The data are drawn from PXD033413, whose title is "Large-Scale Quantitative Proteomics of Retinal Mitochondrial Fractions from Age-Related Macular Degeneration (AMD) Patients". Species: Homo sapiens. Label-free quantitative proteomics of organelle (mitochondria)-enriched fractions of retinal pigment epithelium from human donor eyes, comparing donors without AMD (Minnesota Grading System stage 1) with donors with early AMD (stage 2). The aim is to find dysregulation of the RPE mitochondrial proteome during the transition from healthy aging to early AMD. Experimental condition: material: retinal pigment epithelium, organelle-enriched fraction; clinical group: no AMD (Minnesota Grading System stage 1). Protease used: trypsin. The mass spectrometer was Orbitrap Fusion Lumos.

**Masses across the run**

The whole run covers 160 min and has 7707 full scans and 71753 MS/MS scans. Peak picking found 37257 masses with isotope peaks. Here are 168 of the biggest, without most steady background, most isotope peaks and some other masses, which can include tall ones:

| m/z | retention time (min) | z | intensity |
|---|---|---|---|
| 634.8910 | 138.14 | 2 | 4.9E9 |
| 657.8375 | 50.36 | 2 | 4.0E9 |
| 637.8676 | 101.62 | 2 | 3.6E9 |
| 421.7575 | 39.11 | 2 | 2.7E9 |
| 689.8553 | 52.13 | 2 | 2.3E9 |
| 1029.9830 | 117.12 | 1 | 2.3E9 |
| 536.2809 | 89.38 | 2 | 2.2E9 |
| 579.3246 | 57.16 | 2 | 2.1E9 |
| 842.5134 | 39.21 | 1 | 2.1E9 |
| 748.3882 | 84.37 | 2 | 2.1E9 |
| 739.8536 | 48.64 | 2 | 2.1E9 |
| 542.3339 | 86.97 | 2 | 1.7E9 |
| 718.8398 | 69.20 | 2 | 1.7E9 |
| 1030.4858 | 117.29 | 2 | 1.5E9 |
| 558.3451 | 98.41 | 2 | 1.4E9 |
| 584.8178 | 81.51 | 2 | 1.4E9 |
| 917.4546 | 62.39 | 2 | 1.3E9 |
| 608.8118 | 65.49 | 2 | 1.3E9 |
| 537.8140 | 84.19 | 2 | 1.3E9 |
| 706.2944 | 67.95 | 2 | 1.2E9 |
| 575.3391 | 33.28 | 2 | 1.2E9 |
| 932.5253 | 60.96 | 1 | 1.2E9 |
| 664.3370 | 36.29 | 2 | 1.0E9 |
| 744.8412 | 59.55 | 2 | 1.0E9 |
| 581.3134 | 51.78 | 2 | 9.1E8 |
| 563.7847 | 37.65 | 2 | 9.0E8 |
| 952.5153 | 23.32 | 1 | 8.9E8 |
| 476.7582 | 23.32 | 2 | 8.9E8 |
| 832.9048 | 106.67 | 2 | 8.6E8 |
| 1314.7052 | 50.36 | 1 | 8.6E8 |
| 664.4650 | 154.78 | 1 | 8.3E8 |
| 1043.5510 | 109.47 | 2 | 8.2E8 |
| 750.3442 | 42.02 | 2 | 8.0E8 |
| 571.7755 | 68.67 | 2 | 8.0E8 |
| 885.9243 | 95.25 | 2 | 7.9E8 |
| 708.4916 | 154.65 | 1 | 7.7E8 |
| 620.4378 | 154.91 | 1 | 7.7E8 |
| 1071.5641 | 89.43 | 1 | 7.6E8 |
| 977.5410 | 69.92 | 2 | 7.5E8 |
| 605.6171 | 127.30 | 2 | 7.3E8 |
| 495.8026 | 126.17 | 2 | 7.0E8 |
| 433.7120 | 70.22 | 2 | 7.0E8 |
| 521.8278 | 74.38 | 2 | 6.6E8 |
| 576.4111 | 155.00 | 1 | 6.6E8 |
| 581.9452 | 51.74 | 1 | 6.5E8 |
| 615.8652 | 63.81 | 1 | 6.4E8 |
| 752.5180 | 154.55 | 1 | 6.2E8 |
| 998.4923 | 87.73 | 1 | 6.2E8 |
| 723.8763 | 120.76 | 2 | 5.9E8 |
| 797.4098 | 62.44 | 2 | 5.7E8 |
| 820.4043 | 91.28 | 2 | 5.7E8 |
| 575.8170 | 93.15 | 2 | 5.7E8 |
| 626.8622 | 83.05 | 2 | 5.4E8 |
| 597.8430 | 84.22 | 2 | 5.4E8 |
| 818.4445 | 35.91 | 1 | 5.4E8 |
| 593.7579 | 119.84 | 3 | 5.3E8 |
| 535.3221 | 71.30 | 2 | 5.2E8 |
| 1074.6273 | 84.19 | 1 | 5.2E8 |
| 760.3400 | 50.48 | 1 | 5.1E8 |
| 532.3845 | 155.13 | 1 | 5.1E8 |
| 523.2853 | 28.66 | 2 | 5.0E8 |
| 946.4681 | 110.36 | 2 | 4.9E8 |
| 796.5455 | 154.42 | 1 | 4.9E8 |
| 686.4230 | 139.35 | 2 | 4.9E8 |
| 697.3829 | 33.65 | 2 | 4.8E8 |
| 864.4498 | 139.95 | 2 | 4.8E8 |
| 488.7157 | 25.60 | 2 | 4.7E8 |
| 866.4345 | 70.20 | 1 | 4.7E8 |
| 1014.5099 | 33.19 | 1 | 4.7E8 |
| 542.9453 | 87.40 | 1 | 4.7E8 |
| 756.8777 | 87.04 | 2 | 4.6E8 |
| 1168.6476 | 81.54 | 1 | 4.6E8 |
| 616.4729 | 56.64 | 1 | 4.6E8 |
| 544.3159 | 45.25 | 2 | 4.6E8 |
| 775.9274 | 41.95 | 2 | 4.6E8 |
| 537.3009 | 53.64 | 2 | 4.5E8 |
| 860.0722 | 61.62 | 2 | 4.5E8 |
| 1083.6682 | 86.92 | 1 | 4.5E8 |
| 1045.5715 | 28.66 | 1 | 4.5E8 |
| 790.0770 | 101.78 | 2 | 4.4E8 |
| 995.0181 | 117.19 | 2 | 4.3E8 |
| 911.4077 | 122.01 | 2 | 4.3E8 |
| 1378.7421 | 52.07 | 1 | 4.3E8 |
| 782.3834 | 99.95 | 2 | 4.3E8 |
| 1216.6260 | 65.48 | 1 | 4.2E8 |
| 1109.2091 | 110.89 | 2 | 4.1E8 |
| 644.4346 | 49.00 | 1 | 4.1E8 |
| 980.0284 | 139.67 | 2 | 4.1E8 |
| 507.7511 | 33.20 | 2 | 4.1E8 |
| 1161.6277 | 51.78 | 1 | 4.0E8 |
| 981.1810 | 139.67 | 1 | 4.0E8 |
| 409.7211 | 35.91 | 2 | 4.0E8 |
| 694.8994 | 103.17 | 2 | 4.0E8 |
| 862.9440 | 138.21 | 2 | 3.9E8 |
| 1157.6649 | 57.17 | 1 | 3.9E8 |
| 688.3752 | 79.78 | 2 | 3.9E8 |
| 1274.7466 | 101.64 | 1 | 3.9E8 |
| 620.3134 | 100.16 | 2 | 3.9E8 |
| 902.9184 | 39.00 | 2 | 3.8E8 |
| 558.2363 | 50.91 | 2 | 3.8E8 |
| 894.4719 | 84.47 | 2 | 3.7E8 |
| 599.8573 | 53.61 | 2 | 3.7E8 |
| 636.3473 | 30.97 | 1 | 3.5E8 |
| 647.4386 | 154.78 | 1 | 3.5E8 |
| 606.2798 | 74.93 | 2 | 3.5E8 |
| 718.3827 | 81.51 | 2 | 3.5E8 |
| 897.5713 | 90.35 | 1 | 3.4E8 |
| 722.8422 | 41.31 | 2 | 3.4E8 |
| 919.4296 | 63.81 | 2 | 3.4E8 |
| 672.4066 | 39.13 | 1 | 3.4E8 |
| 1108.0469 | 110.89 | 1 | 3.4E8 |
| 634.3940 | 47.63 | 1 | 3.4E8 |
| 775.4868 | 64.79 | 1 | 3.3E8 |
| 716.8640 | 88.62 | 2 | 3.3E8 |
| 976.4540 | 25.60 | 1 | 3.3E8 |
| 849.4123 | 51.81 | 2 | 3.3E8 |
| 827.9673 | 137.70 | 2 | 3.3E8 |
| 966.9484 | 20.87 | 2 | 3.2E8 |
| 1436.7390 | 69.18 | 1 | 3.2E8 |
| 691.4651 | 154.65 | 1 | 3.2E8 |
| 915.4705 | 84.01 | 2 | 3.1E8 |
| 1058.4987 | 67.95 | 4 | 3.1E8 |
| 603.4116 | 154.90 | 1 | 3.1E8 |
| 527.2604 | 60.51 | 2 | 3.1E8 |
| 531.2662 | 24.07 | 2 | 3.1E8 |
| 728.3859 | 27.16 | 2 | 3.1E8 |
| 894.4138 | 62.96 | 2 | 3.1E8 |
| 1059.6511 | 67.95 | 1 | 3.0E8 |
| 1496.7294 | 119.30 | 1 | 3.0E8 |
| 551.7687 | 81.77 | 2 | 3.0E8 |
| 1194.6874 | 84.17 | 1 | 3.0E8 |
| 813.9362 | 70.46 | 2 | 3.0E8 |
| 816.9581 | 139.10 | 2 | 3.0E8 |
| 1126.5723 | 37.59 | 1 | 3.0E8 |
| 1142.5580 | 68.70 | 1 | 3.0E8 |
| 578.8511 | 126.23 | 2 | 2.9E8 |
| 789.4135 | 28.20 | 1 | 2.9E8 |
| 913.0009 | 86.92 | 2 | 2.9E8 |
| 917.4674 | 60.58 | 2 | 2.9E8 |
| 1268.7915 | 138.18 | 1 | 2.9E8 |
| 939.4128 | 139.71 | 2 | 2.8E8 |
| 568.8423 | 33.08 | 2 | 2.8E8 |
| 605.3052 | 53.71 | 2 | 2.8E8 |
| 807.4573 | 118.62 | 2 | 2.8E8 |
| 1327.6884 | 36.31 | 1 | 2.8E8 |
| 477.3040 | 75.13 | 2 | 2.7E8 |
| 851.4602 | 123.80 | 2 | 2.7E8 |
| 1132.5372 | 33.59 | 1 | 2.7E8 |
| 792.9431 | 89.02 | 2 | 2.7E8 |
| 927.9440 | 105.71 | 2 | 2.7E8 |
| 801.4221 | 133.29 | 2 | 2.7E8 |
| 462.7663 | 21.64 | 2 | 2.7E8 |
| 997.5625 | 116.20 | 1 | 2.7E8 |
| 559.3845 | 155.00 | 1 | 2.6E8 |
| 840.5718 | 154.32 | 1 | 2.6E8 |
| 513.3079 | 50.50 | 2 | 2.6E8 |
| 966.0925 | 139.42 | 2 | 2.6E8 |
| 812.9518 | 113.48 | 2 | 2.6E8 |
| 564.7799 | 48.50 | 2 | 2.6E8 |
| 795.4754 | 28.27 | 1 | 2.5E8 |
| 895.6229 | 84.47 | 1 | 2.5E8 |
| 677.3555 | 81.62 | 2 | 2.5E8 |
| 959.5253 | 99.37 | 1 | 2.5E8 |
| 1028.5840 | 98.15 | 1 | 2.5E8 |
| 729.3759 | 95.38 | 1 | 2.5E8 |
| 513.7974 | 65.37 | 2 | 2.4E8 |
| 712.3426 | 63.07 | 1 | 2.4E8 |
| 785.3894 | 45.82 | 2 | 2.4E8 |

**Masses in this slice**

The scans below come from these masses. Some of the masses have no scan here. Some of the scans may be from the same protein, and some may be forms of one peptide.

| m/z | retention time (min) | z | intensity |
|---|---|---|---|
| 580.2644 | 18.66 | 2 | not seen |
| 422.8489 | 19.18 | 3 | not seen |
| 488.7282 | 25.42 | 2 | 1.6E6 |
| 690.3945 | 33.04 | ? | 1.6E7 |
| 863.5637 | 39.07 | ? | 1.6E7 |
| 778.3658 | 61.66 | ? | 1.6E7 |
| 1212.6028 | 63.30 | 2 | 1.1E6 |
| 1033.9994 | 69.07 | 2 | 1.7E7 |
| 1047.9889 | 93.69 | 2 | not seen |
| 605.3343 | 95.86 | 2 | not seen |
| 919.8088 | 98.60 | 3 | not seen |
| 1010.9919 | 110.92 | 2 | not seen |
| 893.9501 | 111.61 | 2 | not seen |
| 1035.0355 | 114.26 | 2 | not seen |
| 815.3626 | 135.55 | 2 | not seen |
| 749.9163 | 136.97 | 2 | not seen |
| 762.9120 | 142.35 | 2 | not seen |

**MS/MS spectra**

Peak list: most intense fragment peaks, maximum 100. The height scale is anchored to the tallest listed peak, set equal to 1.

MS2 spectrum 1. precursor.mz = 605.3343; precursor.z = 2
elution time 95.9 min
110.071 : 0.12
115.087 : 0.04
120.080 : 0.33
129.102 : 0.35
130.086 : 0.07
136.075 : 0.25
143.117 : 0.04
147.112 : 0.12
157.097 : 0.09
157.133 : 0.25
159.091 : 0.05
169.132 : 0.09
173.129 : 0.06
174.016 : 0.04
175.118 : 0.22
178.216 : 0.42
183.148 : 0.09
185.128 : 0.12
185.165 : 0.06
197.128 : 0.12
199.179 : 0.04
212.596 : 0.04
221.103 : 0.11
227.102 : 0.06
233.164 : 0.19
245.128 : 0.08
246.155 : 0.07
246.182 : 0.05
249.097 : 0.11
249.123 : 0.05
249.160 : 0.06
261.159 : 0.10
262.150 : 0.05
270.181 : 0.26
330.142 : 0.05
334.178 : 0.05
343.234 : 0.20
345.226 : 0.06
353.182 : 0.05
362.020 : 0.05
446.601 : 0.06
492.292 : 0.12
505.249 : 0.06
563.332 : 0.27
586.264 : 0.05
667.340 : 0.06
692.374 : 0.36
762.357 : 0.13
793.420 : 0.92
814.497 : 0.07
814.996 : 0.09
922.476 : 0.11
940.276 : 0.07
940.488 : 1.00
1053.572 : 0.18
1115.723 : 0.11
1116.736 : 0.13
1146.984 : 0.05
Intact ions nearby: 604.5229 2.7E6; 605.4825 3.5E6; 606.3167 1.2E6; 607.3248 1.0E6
Peak annotations: {"175.118": "y1", "246.155": "y2", "345.226": "y3", "492.292": "y4", "563.332": "y5", "692.374": "y6", "793.420": "y7", "940.488": "y8", "1053.572": "y9", "157.097": "b2", "270.181": "b3", "922.476": "y8-H2O", "129.102": "a2", "233.164": "int. IF-CO", "249.123": "int. FT", "261.159": "int. IF", "120.080": "F immonium"}
First choice: GVIFTEAFVAR 99%
Source protein: E3 UFM1-protein ligase 1 (UFL1, O94874)

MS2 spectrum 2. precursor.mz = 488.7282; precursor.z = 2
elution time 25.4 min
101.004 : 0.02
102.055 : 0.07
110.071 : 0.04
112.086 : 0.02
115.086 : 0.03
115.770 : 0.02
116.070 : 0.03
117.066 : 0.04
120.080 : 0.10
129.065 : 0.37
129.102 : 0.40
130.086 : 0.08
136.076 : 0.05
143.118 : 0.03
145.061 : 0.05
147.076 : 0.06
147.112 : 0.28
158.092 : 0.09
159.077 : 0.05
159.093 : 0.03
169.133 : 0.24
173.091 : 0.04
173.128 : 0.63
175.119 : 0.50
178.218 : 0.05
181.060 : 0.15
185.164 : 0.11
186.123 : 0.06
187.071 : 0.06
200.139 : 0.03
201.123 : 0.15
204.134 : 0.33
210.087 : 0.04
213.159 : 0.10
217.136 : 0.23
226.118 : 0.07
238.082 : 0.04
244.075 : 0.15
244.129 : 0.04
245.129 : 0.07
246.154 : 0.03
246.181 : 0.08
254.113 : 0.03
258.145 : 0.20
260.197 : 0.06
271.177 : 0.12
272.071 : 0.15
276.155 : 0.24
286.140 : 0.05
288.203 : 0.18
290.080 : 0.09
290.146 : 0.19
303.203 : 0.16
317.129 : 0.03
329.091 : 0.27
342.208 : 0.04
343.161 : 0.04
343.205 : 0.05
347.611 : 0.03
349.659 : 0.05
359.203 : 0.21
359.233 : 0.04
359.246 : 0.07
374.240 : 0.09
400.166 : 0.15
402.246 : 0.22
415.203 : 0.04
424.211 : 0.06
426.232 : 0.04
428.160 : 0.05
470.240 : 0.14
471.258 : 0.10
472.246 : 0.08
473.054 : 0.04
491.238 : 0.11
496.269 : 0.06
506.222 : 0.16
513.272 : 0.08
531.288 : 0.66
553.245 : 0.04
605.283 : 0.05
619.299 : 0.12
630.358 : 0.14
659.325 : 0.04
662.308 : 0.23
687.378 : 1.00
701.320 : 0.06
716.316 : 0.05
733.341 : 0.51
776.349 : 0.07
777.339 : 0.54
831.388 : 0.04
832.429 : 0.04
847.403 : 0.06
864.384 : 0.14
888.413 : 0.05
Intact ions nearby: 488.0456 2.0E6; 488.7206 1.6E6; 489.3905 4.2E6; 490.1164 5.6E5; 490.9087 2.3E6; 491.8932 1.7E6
Peak annotations: {"175.119": "y1", "288.203": "y2", "402.246": "y3", "531.288": "y4", "630.358": "y5", "687.378": "y6", "847.403": "y7", "424.211": "y7^2+", "290.080": "b2", "158.092": "y1-NH3", "271.177": "y2-NH3", "513.272": "y4-H2O", "415.203": "y7-H2O^2+", "272.071": "b2-H2O", "329.091": "b3-H2O", "428.160": "b4-H2O", "102.055": "a1", "286.140": "int. GVE", "317.129": "int. C(+57.02)GV", "343.161": "int. VEN", "112.086": "R-NH3 immonium"}
First choice: EC(+57.02)GVENIR 99%
Source protein: Ferrochelatase, mitochondrial (FECH, P22830)
Likely co-fragmented peptide: LMNQMNAR, charge 2, m/z 489.24; its peaks: y2 246.154, y4 491.238, y5 619.299, y6 733.341, y7 864.384

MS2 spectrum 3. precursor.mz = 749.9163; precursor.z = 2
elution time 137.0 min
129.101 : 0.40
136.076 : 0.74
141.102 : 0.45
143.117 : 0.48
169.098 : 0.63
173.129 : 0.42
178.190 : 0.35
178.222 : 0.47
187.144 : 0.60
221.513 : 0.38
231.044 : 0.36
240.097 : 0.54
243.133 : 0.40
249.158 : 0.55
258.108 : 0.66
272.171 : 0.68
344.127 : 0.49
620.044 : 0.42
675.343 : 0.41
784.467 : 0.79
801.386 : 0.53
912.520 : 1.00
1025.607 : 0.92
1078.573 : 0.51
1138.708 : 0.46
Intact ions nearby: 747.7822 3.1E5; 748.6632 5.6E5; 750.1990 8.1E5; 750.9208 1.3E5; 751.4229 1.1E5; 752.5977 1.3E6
Peak annotations: {"272.171": "y2", "912.520": "y8"}
First choice: KKWSGAGTKPWPR 45%
Source protein: Isoform 3 of Major facilitator superfamily domain-containing protein 12 (MFSD12, Q6NUT3-3), if the peptide is right

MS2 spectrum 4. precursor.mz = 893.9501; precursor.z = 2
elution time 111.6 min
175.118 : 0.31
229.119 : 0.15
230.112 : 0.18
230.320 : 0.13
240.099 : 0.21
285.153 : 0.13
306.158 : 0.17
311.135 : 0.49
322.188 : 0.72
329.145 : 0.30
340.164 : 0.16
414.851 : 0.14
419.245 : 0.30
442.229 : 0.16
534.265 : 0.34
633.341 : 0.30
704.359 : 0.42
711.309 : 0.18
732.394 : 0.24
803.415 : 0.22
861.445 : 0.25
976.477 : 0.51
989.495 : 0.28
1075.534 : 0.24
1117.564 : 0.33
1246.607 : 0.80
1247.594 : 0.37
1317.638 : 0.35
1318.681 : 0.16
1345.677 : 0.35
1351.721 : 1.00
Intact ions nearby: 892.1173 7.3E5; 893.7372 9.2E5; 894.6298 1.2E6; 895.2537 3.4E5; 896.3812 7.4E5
Peak annotations: {"175.118": "y1", "704.359": "y6", "803.415": "y7", "989.495": "y8", "1117.564": "y9", "1246.607": "y10", "1345.677": "y11", "329.145": "b3", "442.229": "b4", "311.135": "b3-H2O"}
First choice: EAQLVEQWVGLTEER 99%
Source protein: Kinesin-like protein KIF13A (KIF13A, Q9H1H9)

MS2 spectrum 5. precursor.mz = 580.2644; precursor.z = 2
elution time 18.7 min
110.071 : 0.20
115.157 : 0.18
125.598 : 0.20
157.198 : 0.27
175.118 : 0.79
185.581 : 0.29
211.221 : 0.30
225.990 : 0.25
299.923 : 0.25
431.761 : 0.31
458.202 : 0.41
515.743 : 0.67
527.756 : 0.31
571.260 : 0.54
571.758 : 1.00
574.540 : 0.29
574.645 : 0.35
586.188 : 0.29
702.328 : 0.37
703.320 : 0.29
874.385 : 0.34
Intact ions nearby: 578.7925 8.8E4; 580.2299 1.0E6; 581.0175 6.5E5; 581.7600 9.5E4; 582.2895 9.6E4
Peak annotations: {"175.118": "y1", "702.328": "y5", "874.385": "y7", "515.743": "y8^2+", "458.202": "b4", "571.260": "p-H2O^2+", "571.758": "p-NH3^2+", "110.071": "H immonium"}
First choice: ERGDFNHER 99%
Source protein: Sodium/potassium-transporting ATPase subunit beta-1 (ATP1B1, P05026)

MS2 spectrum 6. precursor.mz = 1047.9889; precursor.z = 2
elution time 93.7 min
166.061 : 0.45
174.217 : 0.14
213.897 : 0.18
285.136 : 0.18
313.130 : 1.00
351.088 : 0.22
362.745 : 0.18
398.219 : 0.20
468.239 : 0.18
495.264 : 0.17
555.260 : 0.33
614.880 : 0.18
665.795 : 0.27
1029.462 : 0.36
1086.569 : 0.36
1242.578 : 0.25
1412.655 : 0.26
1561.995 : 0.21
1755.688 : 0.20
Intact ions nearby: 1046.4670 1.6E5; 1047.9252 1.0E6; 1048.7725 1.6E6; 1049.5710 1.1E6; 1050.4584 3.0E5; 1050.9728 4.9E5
Peak annotations: {"468.239": "y4", "1029.462": "y8", "1242.578": "y10", "1412.655": "y12", "166.061": "b1", "313.130": "b2", "555.260": "b4", "285.136": "a2", "398.219": "a3"}
First choice: (+27.99)-HFIEQGINVC(+57.02)LC(+57.02)QSYAK 40%
Source protein: Aspartate aminotransferase, mitochondrial (GOT2, P00505), if the peptide is right

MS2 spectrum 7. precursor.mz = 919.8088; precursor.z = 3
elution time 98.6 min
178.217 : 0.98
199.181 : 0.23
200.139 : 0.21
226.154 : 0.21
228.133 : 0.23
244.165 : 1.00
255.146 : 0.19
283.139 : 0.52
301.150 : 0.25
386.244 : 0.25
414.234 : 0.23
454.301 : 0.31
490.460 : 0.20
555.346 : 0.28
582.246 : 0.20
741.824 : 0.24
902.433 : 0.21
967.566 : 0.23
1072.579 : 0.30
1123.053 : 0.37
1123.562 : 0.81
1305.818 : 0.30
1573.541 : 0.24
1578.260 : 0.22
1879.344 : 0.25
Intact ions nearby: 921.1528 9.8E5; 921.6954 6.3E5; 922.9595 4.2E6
Peak annotations: {"244.165": "y2", "454.301": "y4", "555.346": "y5", "967.566": "y9", "1305.818": "y12", "1123.053": "y20^2+", "301.150": "b4", "414.234": "b5", "226.154": "y2-H2O", "283.139": "b4-H2O", "1123.562": "y20^2+ 13C"}
First choice: GGSVLVTC(+57.02)STSC(+57.02)DQPKLLGIETPLPK 90%
Source protein: Intercellular adhesion molecule 1 (ICAM1, P05362)

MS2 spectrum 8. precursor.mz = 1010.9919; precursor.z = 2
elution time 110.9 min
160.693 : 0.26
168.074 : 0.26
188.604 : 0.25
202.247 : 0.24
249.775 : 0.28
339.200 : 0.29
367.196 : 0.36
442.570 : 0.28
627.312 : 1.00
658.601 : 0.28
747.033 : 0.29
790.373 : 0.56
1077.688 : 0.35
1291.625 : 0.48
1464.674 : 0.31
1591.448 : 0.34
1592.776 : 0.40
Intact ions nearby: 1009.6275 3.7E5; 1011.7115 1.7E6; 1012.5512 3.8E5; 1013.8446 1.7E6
Peak annotations: {"367.196": "y3", "627.312": "y5", "790.373": "y6", "1291.625": "y10", "1592.776": "y13", "339.200": "int. PLQ"}
First choice: GLGNSPGFPLQYYPYYGK 90%
Source protein: Sodium/potassium-transporting ATPase subunit beta-1 (ATP1B1, P05026)

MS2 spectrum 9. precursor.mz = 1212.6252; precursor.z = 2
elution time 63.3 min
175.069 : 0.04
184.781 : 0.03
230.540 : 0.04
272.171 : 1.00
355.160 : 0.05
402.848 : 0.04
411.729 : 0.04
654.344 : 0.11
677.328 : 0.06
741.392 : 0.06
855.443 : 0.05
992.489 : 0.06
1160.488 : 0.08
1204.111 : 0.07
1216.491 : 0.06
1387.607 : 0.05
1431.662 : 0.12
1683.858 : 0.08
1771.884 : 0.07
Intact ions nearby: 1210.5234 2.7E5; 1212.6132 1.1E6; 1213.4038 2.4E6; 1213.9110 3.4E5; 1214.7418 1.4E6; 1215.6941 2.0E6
Peak annotations: {"272.171": "y2", "741.392": "y7", "992.489": "y9", "1431.662": "y13", "654.344": "b6", "1683.858": "b15", "1204.111": "p-NH3^2+", "355.160": "int. PEQ"}
First choice: IPEQSVLLLHAC(+57.02)AHNPTGVDPR 90%
Source protein: Aspartate aminotransferase, mitochondrial (GOT2, P00505)

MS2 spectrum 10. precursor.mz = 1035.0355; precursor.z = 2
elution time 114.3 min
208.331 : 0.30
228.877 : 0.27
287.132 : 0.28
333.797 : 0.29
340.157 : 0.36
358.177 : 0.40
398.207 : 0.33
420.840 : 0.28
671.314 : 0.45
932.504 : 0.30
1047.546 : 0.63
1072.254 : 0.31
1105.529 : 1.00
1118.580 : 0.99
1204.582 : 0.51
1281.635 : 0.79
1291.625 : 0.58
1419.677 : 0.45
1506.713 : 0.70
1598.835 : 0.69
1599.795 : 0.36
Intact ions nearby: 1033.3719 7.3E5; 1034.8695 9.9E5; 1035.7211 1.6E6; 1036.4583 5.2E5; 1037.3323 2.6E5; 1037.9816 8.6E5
Peak annotations: {"1047.546": "y11", "1118.580": "y12", "1281.635": "y13", "1598.835": "y16", "287.132": "b3", "358.177": "b4", "340.157": "b4-H2O"}
First choice: GQTALGFLYASGLGVNSSQAK 90%
Source protein: Protein sel-1 homolog 1 (SEL1L, Q9UBV2)

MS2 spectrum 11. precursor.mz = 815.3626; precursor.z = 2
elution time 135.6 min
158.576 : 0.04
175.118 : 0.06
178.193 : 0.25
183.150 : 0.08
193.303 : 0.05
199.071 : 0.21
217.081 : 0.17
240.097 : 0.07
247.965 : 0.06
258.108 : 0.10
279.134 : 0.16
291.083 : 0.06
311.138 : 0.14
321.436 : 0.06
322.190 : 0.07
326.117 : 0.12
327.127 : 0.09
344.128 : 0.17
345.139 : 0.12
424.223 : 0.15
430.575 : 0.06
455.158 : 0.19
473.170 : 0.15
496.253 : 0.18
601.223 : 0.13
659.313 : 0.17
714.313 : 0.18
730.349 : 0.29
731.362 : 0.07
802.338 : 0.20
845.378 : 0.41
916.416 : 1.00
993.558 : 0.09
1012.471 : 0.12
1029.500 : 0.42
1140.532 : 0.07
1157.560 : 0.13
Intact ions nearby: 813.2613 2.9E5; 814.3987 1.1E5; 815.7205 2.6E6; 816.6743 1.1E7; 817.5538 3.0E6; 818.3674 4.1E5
Peak annotations: {"175.118": "y1", "322.190": "y2", "496.253": "y4", "659.313": "y5", "730.349": "y6", "845.378": "y7", "916.416": "y8", "1029.500": "y9", "1157.560": "y10", "344.128": "b3", "473.170": "b4", "601.223": "b5", "714.313": "b6", "1012.471": "y9-NH3", "1140.532": "y10-NH3", "326.117": "b3-H2O", "455.158": "b4-H2O", "199.071": "int. SE-H2O", "217.081": "int. SE", "240.097": "int. EQ-H2O", "258.108": "int. EQ", "327.127": "int. SEQ-H2O", "345.139": "int. SEQ"}
First choice: C(+39.99)LSEQIADAYSSFR 70%
Source protein: Torsin-1A-interacting protein 1 (TOR1AIP1, Q5JTV8), if the peptide is right

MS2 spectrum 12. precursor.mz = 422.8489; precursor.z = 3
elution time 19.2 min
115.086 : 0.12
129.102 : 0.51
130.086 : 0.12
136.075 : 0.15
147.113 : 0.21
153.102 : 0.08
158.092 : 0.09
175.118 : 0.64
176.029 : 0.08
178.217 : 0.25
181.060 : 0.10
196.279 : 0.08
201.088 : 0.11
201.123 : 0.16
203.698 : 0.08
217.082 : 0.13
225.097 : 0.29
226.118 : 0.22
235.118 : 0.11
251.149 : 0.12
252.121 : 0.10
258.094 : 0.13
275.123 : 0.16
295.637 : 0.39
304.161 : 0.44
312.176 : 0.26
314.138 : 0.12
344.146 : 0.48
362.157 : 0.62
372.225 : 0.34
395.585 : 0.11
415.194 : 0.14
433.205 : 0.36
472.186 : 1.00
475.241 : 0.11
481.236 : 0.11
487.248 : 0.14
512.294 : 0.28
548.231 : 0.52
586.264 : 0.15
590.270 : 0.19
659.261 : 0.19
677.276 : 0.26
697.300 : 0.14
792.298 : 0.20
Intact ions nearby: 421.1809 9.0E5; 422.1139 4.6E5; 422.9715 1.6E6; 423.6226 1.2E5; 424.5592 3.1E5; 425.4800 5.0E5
Peak annotations: {"175.118": "y1", "304.161": "y2", "433.205": "y3", "548.231": "y4", "677.276": "y5", "792.298": "y6", "225.097": "b2", "362.157": "b3", "475.241": "b4", "590.270": "b5", "295.637": "b5^2+", "158.092": "y1-NH3", "415.194": "y3-H2O", "659.261": "y5-H2O", "344.146": "b3-H2O", "251.149": "int. HL", "275.123": "int. HH"}
First choice: SHHLDEDEER 99%
Source protein: BTB/POZ domain-containing adapter for CUL3-mediated RhoA degradation protein 3 (KCTD10, Q9H3F6)

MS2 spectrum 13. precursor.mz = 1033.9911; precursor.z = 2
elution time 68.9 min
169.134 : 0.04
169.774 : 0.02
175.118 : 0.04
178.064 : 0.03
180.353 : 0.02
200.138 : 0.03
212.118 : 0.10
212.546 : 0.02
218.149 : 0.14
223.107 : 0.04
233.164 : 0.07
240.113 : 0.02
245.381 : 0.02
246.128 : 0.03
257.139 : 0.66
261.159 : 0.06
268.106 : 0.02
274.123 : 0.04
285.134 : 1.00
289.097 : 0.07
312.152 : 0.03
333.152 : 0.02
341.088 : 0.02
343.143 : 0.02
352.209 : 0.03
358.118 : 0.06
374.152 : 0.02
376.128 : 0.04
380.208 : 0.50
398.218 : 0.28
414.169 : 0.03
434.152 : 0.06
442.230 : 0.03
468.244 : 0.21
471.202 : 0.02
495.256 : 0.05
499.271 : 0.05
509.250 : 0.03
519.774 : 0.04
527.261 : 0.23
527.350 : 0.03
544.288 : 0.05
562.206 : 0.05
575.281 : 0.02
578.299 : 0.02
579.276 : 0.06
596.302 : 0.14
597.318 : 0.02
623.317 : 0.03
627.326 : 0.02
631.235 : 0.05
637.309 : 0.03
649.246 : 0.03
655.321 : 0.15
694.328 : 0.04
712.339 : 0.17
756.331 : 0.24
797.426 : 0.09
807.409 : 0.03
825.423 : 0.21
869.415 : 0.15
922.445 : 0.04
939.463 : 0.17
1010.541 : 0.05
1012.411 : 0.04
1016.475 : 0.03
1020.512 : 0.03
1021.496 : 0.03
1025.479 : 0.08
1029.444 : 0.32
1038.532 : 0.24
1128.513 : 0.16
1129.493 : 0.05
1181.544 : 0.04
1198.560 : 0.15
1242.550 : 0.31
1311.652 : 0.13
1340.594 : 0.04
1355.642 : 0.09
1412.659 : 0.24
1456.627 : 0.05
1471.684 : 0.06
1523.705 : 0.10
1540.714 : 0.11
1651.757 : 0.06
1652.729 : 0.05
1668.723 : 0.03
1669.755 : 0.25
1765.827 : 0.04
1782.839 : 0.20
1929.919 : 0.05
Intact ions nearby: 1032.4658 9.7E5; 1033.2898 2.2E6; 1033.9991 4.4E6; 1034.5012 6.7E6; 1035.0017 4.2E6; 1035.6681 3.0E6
Peak annotations: {"218.149": "y2", "468.244": "y4", "596.302": "y5", "756.331": "y6", "869.415": "y7", "1029.444": "y8", "1128.513": "y9", "1242.550": "y10", "1355.642": "y11", "1412.659": "y12", "1540.714": "y13", "1669.755": "y14", "1782.839": "y15", "1929.919": "y16", "285.134": "b2", "398.218": "b3", "527.261": "b4", "655.321": "b5", "712.339": "b6", "825.423": "b7", "939.463": "b8", "1038.532": "b9", "519.774": "b9^2+", "1198.560": "b10", "1311.652": "b11", "1471.684": "b12", "200.138": "y2-H2O", "578.299": "y5-H2O", "579.276": "y5-NH3", "1012.411": "y8-NH3", "1523.705": "y13-NH3", "1651.757": "y14-H2O", "1652.729": "y14-NH3", "1765.827": "y15-NH3", "380.208": "b3-H2O", "509.250": "b4-H2O", "637.309": "b5-H2O", "694.328": "b6-H2O", "807.409": "b7-H2O", "922.445": "b8-NH3", "1020.512": "b9-H2O", "1021.496": "b9-NH3", "1181.544": "b10-NH3", "257.139": "a2", "627.326": "a5", "797.426": "a7", "1010.541": "a9", "1025.479": "p-NH3^2+", "233.164": "int. FI-CO", "246.128": "int. C(+57.02)L-CO", "261.159": "int. FI", "274.123": "int. C(+57.02)L", "289.097": "int. C(+57.02)Q", "358.118": "int. C(+57.02)QS-H2O", "376.128": "int. C(+57.02)QS", "434.152": "int. C(+57.02)LC(+57.02)", "562.206": "int. C(+57.02)LC(+57.02)Q"}
First choice: HFIEQGINVC(+57.02)LC(+57.02)QSYAK 99%
Source protein: Aspartate aminotransferase, mitochondrial (GOT2, P00505)

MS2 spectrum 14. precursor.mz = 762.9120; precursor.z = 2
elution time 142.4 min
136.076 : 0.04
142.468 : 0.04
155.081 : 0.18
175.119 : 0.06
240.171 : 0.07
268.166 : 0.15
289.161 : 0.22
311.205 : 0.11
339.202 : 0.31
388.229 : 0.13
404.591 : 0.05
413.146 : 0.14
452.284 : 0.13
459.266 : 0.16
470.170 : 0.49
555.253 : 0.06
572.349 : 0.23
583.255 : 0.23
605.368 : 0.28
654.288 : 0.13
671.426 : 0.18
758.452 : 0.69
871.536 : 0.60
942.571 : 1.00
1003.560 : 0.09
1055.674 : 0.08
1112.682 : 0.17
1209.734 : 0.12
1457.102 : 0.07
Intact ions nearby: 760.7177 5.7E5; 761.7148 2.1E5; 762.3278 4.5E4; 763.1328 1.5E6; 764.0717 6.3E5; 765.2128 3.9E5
Peak annotations: {"175.119": "y1", "289.161": "y3", "388.229": "y4", "459.266": "y5", "572.349": "y6", "671.426": "y7", "758.452": "y8", "871.536": "y9", "942.571": "y10", "1112.682": "y12", "1209.734": "y13", "605.368": "y13^2+", "413.146": "b4", "470.170": "b5", "583.255": "b6", "654.288": "b7", "155.081": "int. PG", "268.166": "int. PGL", "339.202": "int. APGL", "452.284": "int. PGLAL"}
First choice: C(+39.99)TAPGLALSVLAVGGR 70%
Source protein: Vacuolar fusion protein MON1 homolog B (MON1B, Q7L1V2), if the peptide is right

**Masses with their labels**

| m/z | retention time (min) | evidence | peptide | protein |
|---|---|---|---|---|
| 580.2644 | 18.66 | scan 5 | ERGDFNHER | ATP1B1 |
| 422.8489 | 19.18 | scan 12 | SHHLDEDEER | KCTD10 |
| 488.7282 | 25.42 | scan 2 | EC(+57.02)GVENIR | FECH |
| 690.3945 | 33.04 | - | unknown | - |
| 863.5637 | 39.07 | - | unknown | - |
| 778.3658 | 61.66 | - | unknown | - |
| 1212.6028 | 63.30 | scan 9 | IPEQSVLLLHAC(+57.02)AHNPTGVDPR | GOT2 |
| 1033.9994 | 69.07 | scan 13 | HFIEQGINVC(+57.02)LC(+57.02)QSYAK | GOT2 |
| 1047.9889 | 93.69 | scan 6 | (+27.99)-HFIEQGINVC(+57.02)LC(+57.02)QSYAK (only a guess) | GOT2, if the peptide is right |
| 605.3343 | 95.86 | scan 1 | GVIFTEAFVAR | UFL1 |
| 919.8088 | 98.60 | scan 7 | GGSVLVTC(+57.02)STSC(+57.02)DQPKLLGIETPLPK | ICAM1 |
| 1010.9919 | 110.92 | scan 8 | GLGNSPGFPLQYYPYYGK | ATP1B1 |
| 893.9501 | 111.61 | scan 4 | EAQLVEQWVGLTEER | KIF13A |
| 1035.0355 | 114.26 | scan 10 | GQTALGFLYASGLGVNSSQAK | SEL1L |
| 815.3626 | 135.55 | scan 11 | C(+39.99)LSEQIADAYSSFR (uncertain) | TOR1AIP1, if the peptide is right |
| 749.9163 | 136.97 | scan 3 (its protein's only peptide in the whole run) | KKWSGAGTKPWPR (only a guess) | MFSD12, if the peptide is right (rests on one peptide) |
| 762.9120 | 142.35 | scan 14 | C(+39.99)TAPGLALSVLAVGGR (uncertain) | MON1B, if the peptide is right |

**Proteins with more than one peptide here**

- Scans 5 and 8: 2 peptides of Sodium/potassium-transporting ATPase subunit beta-1 (ATP1B1, P05026). These scans cover residues 135-143 and 231-248 of its 303 residues.
- Scans 9 and 13: 2 peptides of Aspartate aminotransferase, mitochondrial (GOT2, P00505). These scans cover residues 201-222 and 263-279 of its 430 residues. Scan 6 may belong here too.